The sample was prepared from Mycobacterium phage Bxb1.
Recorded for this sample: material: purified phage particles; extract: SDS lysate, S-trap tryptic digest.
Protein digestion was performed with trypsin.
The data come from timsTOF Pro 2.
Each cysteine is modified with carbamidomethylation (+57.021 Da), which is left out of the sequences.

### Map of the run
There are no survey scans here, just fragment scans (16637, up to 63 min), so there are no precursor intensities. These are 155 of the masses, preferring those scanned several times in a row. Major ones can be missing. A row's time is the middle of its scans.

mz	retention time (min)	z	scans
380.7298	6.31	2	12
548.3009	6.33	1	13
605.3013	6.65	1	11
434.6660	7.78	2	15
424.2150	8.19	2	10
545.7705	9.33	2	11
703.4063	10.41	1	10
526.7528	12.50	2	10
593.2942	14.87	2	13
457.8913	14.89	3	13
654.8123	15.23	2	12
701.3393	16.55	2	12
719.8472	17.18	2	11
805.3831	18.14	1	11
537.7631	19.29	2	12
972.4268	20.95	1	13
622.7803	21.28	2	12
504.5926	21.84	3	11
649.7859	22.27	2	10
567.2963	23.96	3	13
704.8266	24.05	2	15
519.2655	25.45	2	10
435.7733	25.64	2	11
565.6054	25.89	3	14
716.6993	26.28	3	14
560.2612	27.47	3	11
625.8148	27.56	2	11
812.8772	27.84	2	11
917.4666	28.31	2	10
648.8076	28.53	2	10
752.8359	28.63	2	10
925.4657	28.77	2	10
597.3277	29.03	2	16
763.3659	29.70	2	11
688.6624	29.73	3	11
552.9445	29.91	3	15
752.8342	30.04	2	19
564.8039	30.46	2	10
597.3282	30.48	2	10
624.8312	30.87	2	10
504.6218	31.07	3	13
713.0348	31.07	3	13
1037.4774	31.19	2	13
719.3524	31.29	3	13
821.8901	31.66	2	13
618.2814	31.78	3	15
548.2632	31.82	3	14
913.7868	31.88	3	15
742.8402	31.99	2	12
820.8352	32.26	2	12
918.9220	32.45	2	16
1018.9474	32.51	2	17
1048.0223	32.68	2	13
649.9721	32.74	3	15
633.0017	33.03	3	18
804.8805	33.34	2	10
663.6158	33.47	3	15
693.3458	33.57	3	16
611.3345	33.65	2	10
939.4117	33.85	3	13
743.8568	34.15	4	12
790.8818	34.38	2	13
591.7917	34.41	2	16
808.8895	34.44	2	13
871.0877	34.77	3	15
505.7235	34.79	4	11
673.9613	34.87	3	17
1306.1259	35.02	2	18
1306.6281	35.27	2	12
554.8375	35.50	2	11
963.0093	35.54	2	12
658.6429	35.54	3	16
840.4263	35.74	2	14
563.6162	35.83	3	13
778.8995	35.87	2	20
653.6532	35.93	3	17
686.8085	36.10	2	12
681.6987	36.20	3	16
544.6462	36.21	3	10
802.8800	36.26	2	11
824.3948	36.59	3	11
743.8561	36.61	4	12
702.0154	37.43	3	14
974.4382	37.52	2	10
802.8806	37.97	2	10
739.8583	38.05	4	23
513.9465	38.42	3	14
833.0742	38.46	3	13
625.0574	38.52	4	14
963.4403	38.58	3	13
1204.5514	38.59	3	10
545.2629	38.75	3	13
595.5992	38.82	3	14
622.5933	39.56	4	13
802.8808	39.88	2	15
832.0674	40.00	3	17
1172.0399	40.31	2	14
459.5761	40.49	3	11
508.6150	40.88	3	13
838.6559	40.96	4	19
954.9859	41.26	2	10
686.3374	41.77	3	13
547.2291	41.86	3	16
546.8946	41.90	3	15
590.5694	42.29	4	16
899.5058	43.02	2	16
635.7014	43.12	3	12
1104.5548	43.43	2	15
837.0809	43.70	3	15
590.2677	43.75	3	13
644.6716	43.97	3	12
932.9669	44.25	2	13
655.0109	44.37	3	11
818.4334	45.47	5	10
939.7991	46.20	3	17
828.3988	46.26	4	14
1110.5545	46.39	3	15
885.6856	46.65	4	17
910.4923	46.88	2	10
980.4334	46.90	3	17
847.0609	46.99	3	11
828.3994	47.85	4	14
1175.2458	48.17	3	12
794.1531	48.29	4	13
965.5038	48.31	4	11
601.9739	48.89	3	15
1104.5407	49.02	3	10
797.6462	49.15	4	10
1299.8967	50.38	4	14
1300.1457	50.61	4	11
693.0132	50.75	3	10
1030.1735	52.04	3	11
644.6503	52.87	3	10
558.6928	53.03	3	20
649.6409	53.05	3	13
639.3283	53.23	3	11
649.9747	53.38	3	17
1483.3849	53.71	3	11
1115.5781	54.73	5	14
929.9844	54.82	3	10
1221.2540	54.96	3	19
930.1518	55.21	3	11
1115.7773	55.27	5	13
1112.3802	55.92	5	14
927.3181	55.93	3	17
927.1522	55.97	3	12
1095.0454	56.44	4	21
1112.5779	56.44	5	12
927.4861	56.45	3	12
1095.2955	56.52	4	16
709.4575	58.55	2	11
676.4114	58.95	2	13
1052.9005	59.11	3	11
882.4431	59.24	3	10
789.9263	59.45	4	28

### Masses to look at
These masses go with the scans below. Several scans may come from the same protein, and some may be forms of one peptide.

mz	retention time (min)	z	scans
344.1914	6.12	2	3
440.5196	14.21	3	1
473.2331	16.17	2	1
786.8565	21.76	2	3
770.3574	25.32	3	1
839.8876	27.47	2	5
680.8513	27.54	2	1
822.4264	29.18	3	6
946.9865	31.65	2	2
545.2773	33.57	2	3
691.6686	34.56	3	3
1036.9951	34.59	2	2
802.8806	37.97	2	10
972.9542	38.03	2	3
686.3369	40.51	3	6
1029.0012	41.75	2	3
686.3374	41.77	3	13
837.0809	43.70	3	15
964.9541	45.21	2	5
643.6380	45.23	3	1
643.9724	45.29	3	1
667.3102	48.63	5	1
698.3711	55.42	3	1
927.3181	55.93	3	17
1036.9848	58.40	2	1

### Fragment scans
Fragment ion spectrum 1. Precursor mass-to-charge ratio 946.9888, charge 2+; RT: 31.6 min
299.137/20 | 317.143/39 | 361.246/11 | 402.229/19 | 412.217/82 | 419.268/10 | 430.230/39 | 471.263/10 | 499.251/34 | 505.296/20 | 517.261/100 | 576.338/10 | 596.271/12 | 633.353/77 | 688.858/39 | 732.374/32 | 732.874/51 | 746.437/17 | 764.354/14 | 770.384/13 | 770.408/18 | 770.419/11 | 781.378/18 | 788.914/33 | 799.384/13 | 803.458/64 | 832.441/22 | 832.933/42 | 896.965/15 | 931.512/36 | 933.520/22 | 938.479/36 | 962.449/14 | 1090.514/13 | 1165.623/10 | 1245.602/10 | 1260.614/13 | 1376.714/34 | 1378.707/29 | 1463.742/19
Call: TQSISPNAYQGLGASGLTK (confidence 75%)
Marked peaks: 299.137 = b3-H2O+; 317.143 = b3+; 361.246 = y3+; 402.229 = y9++; 412.217 = b4-H2O+; 430.230 = b4+; 499.251 = b5-H2O+; 505.296 = y5+; 517.261 = b5+; 576.338 = y6+; 633.353 = y7+; 688.858 = y14++; 732.374 = y15++; 732.874 = y15++ 13C; 746.437 = y8+; 781.378 = b8-H2O+; 788.914 = y16++; 799.384 = b8+; 803.458 = y9+; 832.441 = y17++; 931.512 = y10+; 938.479 = p-NH3++; 962.449 = b9+; 1090.514 = b10+; 1165.623 = y12+; 1260.614 = b12+; 1376.714 = y14+; 1463.742 = y15+

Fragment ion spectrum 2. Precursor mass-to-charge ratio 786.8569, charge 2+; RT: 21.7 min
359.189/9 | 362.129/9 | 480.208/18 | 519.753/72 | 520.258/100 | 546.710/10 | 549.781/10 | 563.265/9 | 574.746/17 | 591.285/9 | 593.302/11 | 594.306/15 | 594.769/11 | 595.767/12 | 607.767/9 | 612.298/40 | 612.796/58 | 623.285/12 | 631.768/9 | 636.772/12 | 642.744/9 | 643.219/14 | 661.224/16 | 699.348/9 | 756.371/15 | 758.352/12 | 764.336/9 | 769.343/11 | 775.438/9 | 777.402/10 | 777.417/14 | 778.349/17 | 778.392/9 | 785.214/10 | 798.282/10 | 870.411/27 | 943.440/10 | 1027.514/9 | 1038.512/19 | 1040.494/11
Call: unknown

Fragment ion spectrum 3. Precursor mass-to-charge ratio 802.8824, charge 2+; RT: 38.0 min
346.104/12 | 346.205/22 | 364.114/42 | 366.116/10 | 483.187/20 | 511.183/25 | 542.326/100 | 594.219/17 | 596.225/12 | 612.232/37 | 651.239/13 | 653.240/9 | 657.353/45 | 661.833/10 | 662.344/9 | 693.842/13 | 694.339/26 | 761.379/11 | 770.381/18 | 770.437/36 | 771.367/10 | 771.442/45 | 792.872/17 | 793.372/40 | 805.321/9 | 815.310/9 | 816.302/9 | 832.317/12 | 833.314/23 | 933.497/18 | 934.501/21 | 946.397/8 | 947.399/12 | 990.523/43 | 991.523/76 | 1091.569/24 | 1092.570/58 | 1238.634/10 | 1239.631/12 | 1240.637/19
Call: unassigned
Several fragments fit a peptide of similar m/z: DTM(+15.99)FTGYLDPVQAK (2+), giving 346.205 = y3+; 364.114 = b3+; 511.183 = b4+; 542.326 = y5+; 612.232 = b5+; 657.353 = y6+; 770.437 = y7+; 832.317 = b7+; 990.523 = y9+; 1091.569 = y10+; 1238.634 = y11+

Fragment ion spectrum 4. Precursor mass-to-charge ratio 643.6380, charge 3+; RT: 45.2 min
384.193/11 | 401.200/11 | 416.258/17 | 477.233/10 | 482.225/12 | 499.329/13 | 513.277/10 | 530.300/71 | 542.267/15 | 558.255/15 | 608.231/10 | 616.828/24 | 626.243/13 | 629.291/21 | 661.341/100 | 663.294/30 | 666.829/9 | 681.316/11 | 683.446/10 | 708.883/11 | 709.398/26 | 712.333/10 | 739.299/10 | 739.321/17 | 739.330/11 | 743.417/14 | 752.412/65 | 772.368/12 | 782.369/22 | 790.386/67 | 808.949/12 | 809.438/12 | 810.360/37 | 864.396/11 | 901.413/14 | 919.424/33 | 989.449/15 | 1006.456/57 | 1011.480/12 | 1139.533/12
Call: ALYEGEFLSEEMNQLR (confidence 99%)
Source protein: Minor tail protein (30, Q9B091)
Marked peaks: 416.258 = y3+; 477.233 = b4+; 513.277 = y4-NH3+; 530.300 = y4+; 661.341 = y5+; 663.294 = b6+; 772.368 = y6-H2O+; 782.369 = a7+; 790.386 = y6+; 810.360 = b7+; 901.413 = y7-H2O+; 919.424 = y7+; 1006.456 = y8+

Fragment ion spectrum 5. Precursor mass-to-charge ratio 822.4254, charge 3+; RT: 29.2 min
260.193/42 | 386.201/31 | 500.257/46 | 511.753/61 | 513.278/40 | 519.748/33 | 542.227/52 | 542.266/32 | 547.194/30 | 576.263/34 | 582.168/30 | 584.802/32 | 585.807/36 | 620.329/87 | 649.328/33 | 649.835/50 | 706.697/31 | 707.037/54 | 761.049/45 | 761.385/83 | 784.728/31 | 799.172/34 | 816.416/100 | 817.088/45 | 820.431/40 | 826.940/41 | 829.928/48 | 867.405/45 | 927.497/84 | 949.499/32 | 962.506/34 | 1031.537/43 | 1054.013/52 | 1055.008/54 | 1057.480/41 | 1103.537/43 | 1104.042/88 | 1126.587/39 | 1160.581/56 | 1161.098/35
Call: none found

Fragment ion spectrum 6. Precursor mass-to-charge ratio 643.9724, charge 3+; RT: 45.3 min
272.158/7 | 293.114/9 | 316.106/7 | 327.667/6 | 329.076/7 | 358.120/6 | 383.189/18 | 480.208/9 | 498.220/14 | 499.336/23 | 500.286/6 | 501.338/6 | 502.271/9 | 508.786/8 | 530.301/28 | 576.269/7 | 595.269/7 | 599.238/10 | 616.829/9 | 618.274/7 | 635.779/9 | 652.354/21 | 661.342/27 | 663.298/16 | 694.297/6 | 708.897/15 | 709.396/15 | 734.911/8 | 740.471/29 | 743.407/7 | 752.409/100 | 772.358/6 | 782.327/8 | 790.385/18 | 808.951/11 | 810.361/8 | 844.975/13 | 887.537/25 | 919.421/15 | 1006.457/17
Call: ALYEGEFLSEEMNQLR selected as M+1 (confidence 90%)
Source protein: Minor tail protein (30, Q9B091)
Marked peaks: 530.301 = y4+; 661.342 = y5+; 663.298 = b6+; 790.385 = y6+; 810.361 = b7+; 919.421 = y7+; 1006.457 = y8+

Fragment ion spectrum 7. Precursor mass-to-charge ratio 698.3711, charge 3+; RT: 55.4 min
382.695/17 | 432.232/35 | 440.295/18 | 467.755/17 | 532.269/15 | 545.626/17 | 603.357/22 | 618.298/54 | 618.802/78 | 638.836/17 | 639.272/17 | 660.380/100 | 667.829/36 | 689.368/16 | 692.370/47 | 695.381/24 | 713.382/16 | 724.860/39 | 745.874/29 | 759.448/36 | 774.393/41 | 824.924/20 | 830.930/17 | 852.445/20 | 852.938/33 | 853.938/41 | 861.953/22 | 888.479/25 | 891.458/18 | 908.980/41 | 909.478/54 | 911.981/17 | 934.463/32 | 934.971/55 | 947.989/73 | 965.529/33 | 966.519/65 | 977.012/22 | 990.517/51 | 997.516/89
Call: ISM(+15.99)LDKIYIHPRYNWK (confidence 90%)
Source protein: Prothrombin (F2, P00735, Bos taurus), a common contaminant
Marked peaks: 432.232 = y6++; 638.836 = y9++; 692.370 = p-H2O+++; 695.381 = y10++; 990.517 = y15++

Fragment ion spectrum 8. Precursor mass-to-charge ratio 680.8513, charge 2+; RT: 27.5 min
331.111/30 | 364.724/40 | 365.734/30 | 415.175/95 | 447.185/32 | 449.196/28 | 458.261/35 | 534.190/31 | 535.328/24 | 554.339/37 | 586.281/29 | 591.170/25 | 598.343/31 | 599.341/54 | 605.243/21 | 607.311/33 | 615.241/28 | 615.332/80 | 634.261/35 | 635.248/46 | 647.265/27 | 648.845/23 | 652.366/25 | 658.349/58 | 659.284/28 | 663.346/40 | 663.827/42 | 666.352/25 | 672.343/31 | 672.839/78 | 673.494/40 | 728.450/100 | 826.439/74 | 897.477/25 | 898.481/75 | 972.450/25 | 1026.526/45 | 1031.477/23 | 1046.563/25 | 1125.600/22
Call: MSVEADINGLRR (confidence 85%)
Source protein: Keratin, type I cytoskeletal 14 (KRT14, P02533, Homo sapiens) (or a close relative), a common contaminant
Marked peaks: 364.724 = y6++; 447.185 = b4+; 598.343 = y5-NH3+; 615.241 = b6-H2O+; 615.332 = y11++; 672.343 = p-NH3++; 728.450 = y6+; 826.439 = y7-NH3+; 897.477 = y8-NH3+; 1026.526 = y9-NH3+; 1125.600 = y10-NH3+

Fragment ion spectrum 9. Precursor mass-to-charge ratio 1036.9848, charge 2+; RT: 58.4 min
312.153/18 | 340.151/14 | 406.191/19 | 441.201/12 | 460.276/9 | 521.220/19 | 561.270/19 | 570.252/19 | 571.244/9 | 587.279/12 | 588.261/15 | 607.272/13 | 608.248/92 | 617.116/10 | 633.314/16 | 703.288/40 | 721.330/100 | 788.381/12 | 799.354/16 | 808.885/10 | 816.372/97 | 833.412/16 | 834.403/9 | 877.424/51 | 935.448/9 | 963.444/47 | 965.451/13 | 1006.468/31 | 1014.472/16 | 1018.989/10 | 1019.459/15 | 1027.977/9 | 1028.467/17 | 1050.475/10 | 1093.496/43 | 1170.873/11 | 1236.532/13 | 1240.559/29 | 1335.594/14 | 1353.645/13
Call: none found

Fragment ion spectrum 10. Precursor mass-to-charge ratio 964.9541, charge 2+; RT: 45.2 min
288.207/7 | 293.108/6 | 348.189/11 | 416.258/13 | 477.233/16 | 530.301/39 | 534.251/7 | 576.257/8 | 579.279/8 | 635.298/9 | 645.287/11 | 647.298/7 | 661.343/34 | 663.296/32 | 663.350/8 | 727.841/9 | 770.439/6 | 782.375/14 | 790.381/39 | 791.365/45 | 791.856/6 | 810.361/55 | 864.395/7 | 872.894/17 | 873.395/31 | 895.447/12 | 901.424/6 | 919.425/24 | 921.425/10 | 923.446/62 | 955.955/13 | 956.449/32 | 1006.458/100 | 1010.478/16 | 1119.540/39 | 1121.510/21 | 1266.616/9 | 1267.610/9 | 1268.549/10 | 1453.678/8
The same neutral mass as scan 4, at another charge and at about the same time. Shared peaks include scan 4's b6+, b7+, y3+, y4+, y5+, y6+, y7+ and y8+.
Call: ALYEGEFLSEEMNQLR (confidence 99%)
Source protein: Minor tail protein (30, Q9B091)
Marked peaks: 348.189 = b3+; 416.258 = y3+; 477.233 = b4+; 530.301 = y4+; 534.251 = b5+; 635.298 = a6+; 645.287 = b6-H2O+; 661.343 = y5+; 663.296 = b6+; 790.381 = y6+; 791.365 = y13++; 810.361 = b7+; 872.894 = y14++; 873.395 = y14++ 13C; 895.447 = a8+; 901.424 = y7-H2O+; 919.425 = y7+; 923.446 = b8+; 955.955 = p-H2O++; 956.449 = p-NH3++; 1006.458 = y8+; 1010.478 = b9+; 1119.540 = y9+; 1121.510 = b10-H2O+; 1266.616 = y10+; 1267.610 = y10+ 13C; 1268.549 = b11+

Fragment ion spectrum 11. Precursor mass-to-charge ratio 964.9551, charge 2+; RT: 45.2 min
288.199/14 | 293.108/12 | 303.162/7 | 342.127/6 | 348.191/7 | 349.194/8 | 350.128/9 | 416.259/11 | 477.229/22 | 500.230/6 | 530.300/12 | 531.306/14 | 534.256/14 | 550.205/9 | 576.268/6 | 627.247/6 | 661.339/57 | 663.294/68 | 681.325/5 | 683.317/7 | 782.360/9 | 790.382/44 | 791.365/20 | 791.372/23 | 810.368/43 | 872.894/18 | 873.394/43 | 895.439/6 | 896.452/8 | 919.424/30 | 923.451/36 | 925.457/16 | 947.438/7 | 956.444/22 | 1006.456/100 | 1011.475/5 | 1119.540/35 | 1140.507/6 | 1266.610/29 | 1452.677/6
The same precursor as scan 10 and at about the same time. Recurring here: scan 10's y5+, y6+, y7+, y8+, y9+, y10+, y13++ and y14++.
Call: ALYEGEFLSEEMNQLR (confidence 99%)
Source protein: Minor tail protein (30, Q9B091)
Marked peaks: 288.199 = y2+; 348.191 = b3+; 416.259 = y3+; 477.229 = b4+; 530.300 = y4+; 534.256 = b5+; 661.339 = y5+; 663.294 = b6+; 782.360 = y13-H2O++; 790.382 = y6+; 791.365 = y13++; 810.368 = b7+; 872.894 = y14++; 919.424 = y7+; 923.451 = b8+; 956.444 = p-NH3++; 1006.456 = y8+; 1119.540 = y9+; 1266.610 = y10+; 1452.677 = y12+

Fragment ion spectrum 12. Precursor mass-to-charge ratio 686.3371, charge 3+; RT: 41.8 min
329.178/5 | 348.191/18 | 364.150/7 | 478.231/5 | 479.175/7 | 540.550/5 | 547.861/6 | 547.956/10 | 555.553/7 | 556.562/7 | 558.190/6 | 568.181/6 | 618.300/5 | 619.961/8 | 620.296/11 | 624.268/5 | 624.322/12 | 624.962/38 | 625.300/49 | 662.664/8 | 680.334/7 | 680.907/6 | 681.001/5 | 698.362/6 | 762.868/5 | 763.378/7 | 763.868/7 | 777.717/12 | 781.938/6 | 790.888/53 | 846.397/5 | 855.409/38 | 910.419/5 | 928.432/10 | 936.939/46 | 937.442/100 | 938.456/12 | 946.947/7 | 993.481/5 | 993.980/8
Against scan 11, this peptide measures about 128.09 Da heavier. Recurring here: scan 11's b3+. Moved by the same mass, divided by the ion's charge: scan 11's y13++ to 855.409 (y14++ here), y14++ to 936.939 (y15++ here).
Call: ALYEGEFLSEEMNQLRK (confidence 90%)
Source protein: Minor tail protein (30, Q9B091)
Marked peaks: 348.191 = b3+; 479.175 = internal YEGE; 624.322 = y10++; 624.962 = y15+++; 625.300 = y15+++ 13C; 680.334 = p-H2O+++; 790.888 = y13++; 846.397 = y14-H2O++; 855.409 = y14++; 928.432 = y15-NH3++; 936.939 = y15++; 937.442 = y15++ 13C; 946.947 = b16-H2O++; 993.481 = y16++; 993.980 = y16++ 13C

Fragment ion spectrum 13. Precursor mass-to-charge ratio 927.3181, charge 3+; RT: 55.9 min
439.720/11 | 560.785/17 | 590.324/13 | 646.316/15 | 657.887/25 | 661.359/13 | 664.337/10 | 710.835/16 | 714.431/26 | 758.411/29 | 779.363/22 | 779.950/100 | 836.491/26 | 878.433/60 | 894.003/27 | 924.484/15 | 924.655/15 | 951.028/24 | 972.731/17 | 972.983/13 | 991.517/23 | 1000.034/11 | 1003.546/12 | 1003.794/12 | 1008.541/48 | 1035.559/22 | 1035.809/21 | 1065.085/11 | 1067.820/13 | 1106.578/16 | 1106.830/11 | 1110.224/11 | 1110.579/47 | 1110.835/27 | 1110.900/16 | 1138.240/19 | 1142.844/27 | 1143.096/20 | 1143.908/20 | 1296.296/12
Call: no confident match

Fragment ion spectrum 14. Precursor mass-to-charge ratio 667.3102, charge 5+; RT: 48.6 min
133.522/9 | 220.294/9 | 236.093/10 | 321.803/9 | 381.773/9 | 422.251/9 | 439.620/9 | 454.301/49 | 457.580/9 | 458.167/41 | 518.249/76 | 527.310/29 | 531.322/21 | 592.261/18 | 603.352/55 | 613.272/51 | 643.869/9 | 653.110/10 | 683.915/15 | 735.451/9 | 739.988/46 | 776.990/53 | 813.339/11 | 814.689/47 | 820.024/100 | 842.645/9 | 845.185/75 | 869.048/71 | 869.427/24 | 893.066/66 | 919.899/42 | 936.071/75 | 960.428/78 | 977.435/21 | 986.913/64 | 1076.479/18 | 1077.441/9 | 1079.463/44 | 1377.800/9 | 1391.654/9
Call: none found

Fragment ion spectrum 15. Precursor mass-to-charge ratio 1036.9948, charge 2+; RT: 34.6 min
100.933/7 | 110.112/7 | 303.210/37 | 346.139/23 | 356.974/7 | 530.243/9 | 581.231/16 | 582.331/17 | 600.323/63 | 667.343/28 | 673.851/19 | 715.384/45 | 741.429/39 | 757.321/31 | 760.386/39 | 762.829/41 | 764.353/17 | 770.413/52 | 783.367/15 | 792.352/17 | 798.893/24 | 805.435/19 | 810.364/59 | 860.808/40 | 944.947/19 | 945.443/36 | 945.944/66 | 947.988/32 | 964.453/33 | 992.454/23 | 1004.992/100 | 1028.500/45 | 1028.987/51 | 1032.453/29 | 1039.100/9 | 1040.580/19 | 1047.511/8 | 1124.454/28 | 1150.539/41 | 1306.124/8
Compared with scan 11, this peptide measures about 144.08 Da heavier. Recurring here: that scan's b7+. Shifted by that mass, divided by the ion's charge: that scan's y5+ to 805.435 (y6+ here), y8+ to 1150.539 (y9+ here), y14++ to 944.947 (y15++ here).
Call: ALYEGEFLSEEM(+15.99)NQLRK (confidence 90%)
Source protein: Minor tail protein (30, Q9B091)
Marked peaks: 303.210 = y2+; 792.352 = b7-H2O+; 798.893 = y13++; 805.435 = y6+; 810.364 = b7+; 944.947 = y15++; 945.443 = y15++ 13C; 945.944 = y15++ 13C2; 992.454 = b9-H2O+; 1028.500 = p-NH3++; 1150.539 = y9+

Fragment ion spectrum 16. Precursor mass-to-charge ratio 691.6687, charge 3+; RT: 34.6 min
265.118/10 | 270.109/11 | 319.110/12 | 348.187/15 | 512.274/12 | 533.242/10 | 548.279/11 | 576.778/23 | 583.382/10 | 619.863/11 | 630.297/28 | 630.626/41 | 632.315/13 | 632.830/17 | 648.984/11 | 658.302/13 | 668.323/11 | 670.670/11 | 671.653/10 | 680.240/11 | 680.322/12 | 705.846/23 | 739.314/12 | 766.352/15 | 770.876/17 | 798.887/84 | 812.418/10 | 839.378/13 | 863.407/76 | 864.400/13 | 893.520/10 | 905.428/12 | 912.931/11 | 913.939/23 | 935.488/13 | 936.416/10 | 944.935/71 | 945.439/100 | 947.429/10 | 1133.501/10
Compared with scan 12, the neutral mass is about 15.99 Da heavier. The peaks in common include that scan's b3+. Moved by the same mass, divided by the ion's charge: that scan's y10++ to 632.315, y13++ to 798.887, y14++ to 863.407, y15++ to 944.935.
Call: ALYEGEFLSEEM(+15.99)NQLRK (confidence 90%)
Source protein: Minor tail protein (30, Q9B091)
Marked peaks: 348.187 = b3+; 632.315 = y10++; 705.846 = y11++; 798.887 = y13++; 863.407 = y14++; 905.428 = b8-H2O+; 912.931 = y15-CH4SO++; 936.416 = y15-NH3++; 944.935 = y15++; 945.439 = y15++ 13C; 1133.501 = y9-NH3+

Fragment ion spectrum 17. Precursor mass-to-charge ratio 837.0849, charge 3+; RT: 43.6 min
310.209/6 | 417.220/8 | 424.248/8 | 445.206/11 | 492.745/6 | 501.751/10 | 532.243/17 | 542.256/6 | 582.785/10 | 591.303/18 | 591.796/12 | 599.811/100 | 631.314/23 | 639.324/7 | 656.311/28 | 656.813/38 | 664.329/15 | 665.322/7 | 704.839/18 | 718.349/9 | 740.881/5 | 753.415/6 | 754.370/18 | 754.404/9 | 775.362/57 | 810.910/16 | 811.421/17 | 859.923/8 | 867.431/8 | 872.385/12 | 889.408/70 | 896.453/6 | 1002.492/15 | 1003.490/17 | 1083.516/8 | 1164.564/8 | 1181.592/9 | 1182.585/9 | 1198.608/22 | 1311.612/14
Call: no reliable match

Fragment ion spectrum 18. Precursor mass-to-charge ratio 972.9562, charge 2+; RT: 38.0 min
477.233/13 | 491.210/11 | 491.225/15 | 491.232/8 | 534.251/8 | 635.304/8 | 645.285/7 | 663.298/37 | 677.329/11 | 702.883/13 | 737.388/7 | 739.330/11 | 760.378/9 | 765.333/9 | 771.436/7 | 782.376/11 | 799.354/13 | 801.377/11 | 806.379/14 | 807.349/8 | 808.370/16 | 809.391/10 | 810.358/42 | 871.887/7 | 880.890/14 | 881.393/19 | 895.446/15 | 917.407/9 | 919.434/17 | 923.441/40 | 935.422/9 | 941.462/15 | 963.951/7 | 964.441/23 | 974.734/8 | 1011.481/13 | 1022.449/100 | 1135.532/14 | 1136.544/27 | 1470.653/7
Compared with scan 11, this peptide measures about 16.00 Da heavier. Shared peaks include scan 11's b4+, b5+, b6+, b7+ and b8+. Shifted by that mass: scan 11's y5+ to 677.329, y6+ to 806.379, y7+ to 935.422, y8+ to 1022.449, y9+ to 1135.532.
Call: ALYEGEFLSEEM(+15.99)NQLR (confidence 99%)
Source protein: Minor tail protein (30, Q9B091)
Marked peaks: 477.233 = b4+; 534.251 = b5+; 645.285 = b6-H2O+; 663.298 = b6+; 677.329 = y5+; 799.354 = y13++; 806.379 = y6+; 810.358 = b7+; 871.887 = y14-H2O++; 880.890 = y14++; 881.393 = y14++ 13C; 895.446 = a8+; 917.407 = y7-H2O+; 923.441 = b8+; 935.422 = y7+; 963.951 = p-H2O++; 964.441 = p-NH3++; 1022.449 = y8+; 1135.532 = y9+

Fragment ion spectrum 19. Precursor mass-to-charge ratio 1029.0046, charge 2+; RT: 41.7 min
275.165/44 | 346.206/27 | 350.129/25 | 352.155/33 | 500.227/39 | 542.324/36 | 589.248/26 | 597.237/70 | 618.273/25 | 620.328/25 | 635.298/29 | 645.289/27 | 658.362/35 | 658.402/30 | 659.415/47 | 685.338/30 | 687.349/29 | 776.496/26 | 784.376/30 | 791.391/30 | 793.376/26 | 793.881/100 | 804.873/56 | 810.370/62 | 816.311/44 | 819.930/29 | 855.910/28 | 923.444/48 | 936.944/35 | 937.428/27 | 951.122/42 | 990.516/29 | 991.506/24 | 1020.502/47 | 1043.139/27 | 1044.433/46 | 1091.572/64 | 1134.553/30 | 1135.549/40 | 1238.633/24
Compared with scan 15, the neutral mass is about 15.98 Da lighter. Shared peaks include scan 15's b7+. Shifted by that mass, divided by the ion's charge: scan 15's y9+ to 1134.553, y15++ to 936.944.
Call: ALYEGEFLSEEMNQLRK (confidence 90%)
Source protein: Minor tail protein (30, Q9B091)
Marked peaks: 645.289 = b6-H2O+; 658.402 = y5+; 810.370 = b7+; 923.444 = b8+; 936.944 = y15++; 1020.502 = p-NH3++; 1134.553 = y9+; 1135.549 = y9+ 13C

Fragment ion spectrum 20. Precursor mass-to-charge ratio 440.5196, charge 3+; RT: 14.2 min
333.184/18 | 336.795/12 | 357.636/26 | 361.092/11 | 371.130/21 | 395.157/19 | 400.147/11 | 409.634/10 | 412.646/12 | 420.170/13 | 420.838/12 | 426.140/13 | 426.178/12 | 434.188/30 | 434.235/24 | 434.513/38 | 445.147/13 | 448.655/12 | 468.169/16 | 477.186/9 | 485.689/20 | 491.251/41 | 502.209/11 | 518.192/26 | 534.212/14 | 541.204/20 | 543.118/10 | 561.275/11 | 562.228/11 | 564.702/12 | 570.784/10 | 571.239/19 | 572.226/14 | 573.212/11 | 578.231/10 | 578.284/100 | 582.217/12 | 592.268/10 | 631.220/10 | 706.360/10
Call: no peptide assigned

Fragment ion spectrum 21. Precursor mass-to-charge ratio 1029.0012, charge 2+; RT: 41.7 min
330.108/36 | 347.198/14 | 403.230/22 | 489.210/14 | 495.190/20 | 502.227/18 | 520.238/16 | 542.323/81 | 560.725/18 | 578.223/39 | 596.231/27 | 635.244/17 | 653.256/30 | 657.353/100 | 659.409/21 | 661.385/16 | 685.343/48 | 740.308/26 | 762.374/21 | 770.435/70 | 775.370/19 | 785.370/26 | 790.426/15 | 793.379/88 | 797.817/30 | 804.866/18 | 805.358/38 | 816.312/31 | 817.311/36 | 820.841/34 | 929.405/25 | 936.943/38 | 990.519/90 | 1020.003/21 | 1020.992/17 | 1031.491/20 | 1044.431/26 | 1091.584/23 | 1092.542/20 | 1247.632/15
Call: ALYEGEFLSEEMNQLRK (confidence 60%)
Source protein: Minor tail protein (30, Q9B091), if the peptide is right
Marked peaks: 762.374 = y12++; 936.943 = y15++; 1020.003 = p-H2O++; 1247.632 = y10+

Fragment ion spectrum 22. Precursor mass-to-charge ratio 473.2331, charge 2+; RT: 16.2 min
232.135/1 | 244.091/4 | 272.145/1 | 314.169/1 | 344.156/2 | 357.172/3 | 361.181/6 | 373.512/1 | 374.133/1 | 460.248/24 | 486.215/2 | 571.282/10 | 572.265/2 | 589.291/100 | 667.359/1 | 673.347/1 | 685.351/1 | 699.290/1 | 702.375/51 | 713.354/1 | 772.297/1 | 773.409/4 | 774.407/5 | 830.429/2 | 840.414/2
Call: ENLDRDIA (confidence 40%)
Source protein: Prothrombin (F2, P00735, Bos taurus), a common contaminant, if the peptide is right
Marked peaks: 244.091 = b2+; 357.172 = b3+; 571.282 = y5-H2O+; 572.265 = y5-NH3+; 589.291 = y5+; 685.351 = y6-NH3+; 702.375 = y6+

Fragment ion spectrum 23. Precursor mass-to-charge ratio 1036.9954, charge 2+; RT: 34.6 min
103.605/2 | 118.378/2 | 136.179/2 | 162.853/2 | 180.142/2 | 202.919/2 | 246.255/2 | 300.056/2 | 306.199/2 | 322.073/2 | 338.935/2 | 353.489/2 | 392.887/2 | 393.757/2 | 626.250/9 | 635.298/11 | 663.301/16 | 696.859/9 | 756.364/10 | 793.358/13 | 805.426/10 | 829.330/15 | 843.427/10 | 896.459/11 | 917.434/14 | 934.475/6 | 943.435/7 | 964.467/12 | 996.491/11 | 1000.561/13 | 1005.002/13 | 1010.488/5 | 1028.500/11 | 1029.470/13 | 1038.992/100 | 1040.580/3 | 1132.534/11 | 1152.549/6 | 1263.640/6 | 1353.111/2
Against scan 18, the neutral mass is about 128.08 Da heavier. Recurring here: scan 18's b6+. Shifted by that mass: that scan's y5+ to 805.426 (y6+ here), y6+ to 934.475 (y7+ here).
Call: ALYEGEFLSEEM(+15.99)NQLRK (confidence 90%)
Source protein: Minor tail protein (30, Q9B091)
Marked peaks: 663.301 = b6+; 696.859 = y11-H2O++; 805.426 = y6+; 934.475 = y7+; 1005.002 = p-CH4SO++; 1010.488 = b9+; 1028.500 = p-NH3++; 1132.534 = y9-H2O+; 1263.640 = y10+

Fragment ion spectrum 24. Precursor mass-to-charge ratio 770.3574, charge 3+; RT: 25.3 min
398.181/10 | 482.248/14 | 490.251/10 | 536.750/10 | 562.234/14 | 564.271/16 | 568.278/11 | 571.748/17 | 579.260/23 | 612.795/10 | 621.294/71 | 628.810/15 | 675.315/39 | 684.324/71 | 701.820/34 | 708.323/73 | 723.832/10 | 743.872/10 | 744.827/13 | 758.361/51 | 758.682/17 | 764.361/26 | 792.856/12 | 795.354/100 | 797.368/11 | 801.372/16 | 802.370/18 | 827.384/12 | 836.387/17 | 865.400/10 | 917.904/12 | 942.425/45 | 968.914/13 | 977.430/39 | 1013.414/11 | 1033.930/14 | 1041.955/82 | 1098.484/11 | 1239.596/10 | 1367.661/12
Call: LLEGEDAHLSSSQFSSGSQSSR (confidence 99%)
Source protein: Keratin, type I cytoskeletal 14 (KRT14, P02533, Homo sapiens) (or a close relative), a common contaminant
Marked peaks: 398.181 = y8++; 564.271 = y5+; 579.260 = y11++; 621.294 = y6+; 675.315 = b13-H2O++; 684.324 = b13++; 708.323 = y7+; 764.361 = p-H2O+++; 792.856 = b15-NH3++; 795.354 = y8+; 801.372 = b15++; 865.400 = b8+; 942.425 = y9+; 968.914 = y19-NH3++; 977.430 = y19++; 1041.955 = y20++; 1098.484 = y21++

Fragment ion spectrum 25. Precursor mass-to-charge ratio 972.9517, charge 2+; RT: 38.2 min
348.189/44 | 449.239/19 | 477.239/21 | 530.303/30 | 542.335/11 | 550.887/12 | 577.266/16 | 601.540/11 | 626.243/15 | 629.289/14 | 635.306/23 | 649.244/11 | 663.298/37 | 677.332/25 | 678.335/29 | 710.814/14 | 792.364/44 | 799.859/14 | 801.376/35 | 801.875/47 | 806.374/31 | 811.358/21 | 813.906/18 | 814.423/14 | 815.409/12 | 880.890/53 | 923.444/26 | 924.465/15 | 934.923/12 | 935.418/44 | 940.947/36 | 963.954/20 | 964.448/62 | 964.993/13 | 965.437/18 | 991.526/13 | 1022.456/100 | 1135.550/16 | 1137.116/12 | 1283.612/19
Same precursor as scan 18 and at about the same time. The peaks in common include that scan's b6+, b8+, y5+, y6+, y7+, y8+, y9+ and y14++.
Call: ALYEGEFLSEEM(+15.99)NQLR (confidence 99%)
Source protein: Minor tail protein (30, Q9B091)
Marked peaks: 348.189 = b3+; 449.239 = a4+; 477.239 = b4+; 530.303 = y4+; 663.298 = b6+; 677.332 = y5+; 792.364 = b7-H2O+; 806.374 = y6+; 880.890 = y14++; 923.444 = b8+; 935.418 = y7+; 940.947 = p-CH4SO++; 963.954 = p-H2O++; 964.448 = p-NH3++; 1022.456 = y8+; 1135.550 = y9+

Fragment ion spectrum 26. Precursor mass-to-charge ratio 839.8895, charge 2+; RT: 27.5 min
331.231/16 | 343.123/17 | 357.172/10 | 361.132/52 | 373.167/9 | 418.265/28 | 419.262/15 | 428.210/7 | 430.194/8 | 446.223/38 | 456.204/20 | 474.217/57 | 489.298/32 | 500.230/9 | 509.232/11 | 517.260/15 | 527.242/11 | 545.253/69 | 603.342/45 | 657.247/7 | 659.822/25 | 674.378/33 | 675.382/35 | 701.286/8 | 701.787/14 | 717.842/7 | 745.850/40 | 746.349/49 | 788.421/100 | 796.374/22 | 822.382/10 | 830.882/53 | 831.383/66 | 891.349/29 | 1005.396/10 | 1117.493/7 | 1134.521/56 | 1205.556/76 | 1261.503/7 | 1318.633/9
Call: NKGNGYTM(+15.99)EYSASLK (confidence 35%)
Marked peaks: 418.265 = y4+; 701.286 = b13-H2O++; 701.787 = b13-NH3++; 830.882 = p-H2O++; 831.383 = p-NH3++; 1261.503 = b11+

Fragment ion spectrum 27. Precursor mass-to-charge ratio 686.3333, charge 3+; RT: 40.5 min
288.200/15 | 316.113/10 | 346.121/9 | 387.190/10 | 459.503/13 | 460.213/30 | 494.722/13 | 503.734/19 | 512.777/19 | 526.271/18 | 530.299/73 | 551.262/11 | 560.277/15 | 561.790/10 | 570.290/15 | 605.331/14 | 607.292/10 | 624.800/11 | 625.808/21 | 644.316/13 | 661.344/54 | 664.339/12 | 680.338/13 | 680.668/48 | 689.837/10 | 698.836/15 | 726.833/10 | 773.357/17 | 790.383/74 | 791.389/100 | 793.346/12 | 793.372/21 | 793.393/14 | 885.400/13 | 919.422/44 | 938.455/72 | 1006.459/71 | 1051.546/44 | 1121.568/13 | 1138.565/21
Relative to scan 11, the neutral mass is about 128.08 Da heavier. Recurring here: that scan's y2+, y4+, y5+, y6+, y7+ and y8+. Moved by the same mass: scan 11's b6+ to 791.389 (b7+ here), b7+ to 938.455 (b8+ here), b8+ to 1051.546 (b9+ here).
Call: KALYEGEFLSEEMNQLR (confidence 99%)
Source protein: Minor tail protein (30, Q9B091)
Marked peaks: 288.200 = y2+; 316.113 = internal EGE; 346.121 = internal SEE; 387.190 = b7-H2O++; 460.213 = y7++; 494.722 = y8-H2O++; 503.734 = y8++; 526.271 = b9++; 530.299 = y4+; 551.262 = y9-H2O++; 560.277 = y9++; 605.331 = b5+; 624.800 = y10-H2O++; 625.808 = b11-NH3++; 644.316 = y5-NH3+; 661.344 = y5+; 680.338 = p-H2O+++; 680.668 = p-NH3+++; 689.837 = b12-H2O++; 698.836 = b12++; 726.833 = y12++; 773.357 = y6-NH3+; 790.383 = y6+; 791.389 = b7+; 885.400 = b15++; 919.422 = y7+; 938.455 = b8+; 1006.459 = y8+; 1051.546 = b9+; 1121.568 = b10-NH3+; 1138.565 = b10+

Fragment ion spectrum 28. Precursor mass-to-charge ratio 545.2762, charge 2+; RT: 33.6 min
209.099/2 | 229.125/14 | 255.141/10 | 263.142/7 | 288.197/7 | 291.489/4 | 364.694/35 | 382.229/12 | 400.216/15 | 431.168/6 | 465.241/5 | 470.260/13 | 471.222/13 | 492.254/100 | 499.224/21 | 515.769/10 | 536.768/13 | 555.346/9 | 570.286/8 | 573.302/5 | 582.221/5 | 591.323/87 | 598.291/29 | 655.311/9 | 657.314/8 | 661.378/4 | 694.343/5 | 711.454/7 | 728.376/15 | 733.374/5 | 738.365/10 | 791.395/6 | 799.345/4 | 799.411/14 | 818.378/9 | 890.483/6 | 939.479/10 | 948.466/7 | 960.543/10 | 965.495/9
Call: no reliable match

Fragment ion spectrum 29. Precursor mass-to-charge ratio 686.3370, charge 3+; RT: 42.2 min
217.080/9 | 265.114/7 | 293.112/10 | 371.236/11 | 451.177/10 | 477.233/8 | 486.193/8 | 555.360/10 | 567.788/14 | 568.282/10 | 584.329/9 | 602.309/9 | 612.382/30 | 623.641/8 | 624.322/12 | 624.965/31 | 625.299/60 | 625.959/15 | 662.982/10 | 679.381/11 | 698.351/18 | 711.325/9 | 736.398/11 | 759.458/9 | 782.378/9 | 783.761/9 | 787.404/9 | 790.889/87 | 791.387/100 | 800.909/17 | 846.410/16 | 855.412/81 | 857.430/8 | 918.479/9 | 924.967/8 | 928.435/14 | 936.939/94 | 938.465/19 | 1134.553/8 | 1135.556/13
The same precursor as scan 12 and at about the same time. The peaks in common include scan 12's y10++, y13++, y14++, y15++ and y15+++.
Call: ALYEGEFLSEEMNQLRK (confidence 90%)
Source protein: Minor tail protein (30, Q9B091)
Marked peaks: 217.080 = internal SE; 293.112 = internal YE; 477.233 = b4+; 624.322 = y10++; 624.965 = y15+++; 625.299 = y15+++ 13C; 782.378 = y13-NH3++; 790.889 = y13++; 791.387 = y13++ 13C; 846.410 = y14-H2O++; 855.412 = y14++; 918.479 = y7+; 928.435 = y15-NH3++; 936.939 = y15++; 1134.553 = y9+

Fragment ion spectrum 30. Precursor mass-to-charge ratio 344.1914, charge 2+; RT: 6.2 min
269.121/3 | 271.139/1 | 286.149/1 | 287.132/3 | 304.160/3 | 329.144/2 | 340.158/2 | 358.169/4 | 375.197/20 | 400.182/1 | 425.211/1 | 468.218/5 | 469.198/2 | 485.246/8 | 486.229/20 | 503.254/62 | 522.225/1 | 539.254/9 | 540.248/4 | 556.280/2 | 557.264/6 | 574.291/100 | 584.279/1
Call: none found

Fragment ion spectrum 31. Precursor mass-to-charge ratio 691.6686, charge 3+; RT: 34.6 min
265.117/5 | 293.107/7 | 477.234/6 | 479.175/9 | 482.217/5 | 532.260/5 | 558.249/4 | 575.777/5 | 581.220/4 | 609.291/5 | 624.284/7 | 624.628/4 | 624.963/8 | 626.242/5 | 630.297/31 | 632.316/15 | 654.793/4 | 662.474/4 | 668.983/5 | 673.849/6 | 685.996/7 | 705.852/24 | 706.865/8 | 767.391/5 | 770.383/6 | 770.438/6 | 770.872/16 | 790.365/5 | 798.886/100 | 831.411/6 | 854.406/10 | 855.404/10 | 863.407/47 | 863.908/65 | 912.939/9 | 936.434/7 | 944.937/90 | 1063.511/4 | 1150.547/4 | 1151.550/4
The same precursor as scan 16 and at about the same time. Recurring here: scan 16's y10++, y11++, y13++, y14++ and y15++.
Call: ALYEGEFLSEEM(+15.99)NQLRK (confidence 99%)
Source protein: Minor tail protein (30, Q9B091)
Marked peaks: 477.234 = b4+; 479.175 = internal YEGE; 532.260 = y8++; 575.777 = y9++; 630.297 = y15+++; 632.316 = y10++; 685.996 = p-NH3+++; 705.852 = y11++; 770.383 = y12++; 790.365 = y13-NH3++; 798.886 = y13++; 831.411 = y14-CH4SO++; 854.406 = y14-H2O++; 863.407 = y14++; 863.908 = y14++ 13C; 912.939 = y15-CH4SO++; 936.434 = y15-NH3++; 944.937 = y15++; 1063.511 = y8+; 1150.547 = y9+; 1151.550 = y9+ 13C

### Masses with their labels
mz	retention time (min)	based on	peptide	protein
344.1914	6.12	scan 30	unlabelled	-
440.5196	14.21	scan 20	unlabelled	-
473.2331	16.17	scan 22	ENLDRDIA (only a guess)	F2 of Bos taurus, a contaminant, if the peptide is right
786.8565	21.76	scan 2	unlabelled	-
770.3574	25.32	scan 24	LLEGEDAHLSSSQFSSGSQSSR	KRT14 of Homo sapiens (or a close relative), a contaminant
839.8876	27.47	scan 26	NKGNGYTM(+15.99)EYSASLK (only a guess)	-
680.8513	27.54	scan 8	MSVEADINGLRR	KRT14 of Homo sapiens (or a close relative), a contaminant
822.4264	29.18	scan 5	unlabelled	-
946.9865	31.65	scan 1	TQSISPNAYQGLGASGLTK (uncertain)	-
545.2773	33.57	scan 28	unlabelled	-
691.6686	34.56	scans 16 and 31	ALYEGEFLSEEM(+15.99)NQLRK	Minor tail protein (Q9B091)
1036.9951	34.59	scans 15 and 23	ALYEGEFLSEEM(+15.99)NQLRK	Minor tail protein (Q9B091)
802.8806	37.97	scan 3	unlabelled	-
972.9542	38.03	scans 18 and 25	ALYEGEFLSEEM(+15.99)NQLR	Minor tail protein (Q9B091)
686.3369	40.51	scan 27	KALYEGEFLSEEMNQLR	Minor tail protein (Q9B091)
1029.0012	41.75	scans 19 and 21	ALYEGEFLSEEMNQLRK	Minor tail protein (Q9B091)
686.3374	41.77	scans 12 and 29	ALYEGEFLSEEMNQLRK	Minor tail protein (Q9B091)
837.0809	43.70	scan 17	unlabelled	-
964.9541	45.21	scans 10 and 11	ALYEGEFLSEEMNQLR	Minor tail protein (Q9B091)
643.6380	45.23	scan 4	ALYEGEFLSEEMNQLR	Minor tail protein (Q9B091)
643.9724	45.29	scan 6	ALYEGEFLSEEMNQLR selected as M+1	Minor tail protein (Q9B091)
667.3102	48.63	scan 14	unlabelled	-
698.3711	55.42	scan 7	ISM(+15.99)LDKIYIHPRYNWK	F2 of Bos taurus, a contaminant
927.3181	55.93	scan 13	unlabelled	-
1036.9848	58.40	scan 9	unlabelled	-

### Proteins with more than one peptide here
- Scans 4, 6, 10, 11, 12, 15, 16, 18, 19, 23, 25, 27, 29 and 31: 3 peptides of Minor tail protein (30, Q9B091). These scans cover residues 350-367 of its 496 residues. Scan 21 may belong here too.
- Scans 8 and 24: 2 peptides of Keratin, type I cytoskeletal 14 (KRT14, P02533, Homo sapiens), a common contaminant. These scans cover residues 212-223 and 418-439 of its 472 residues.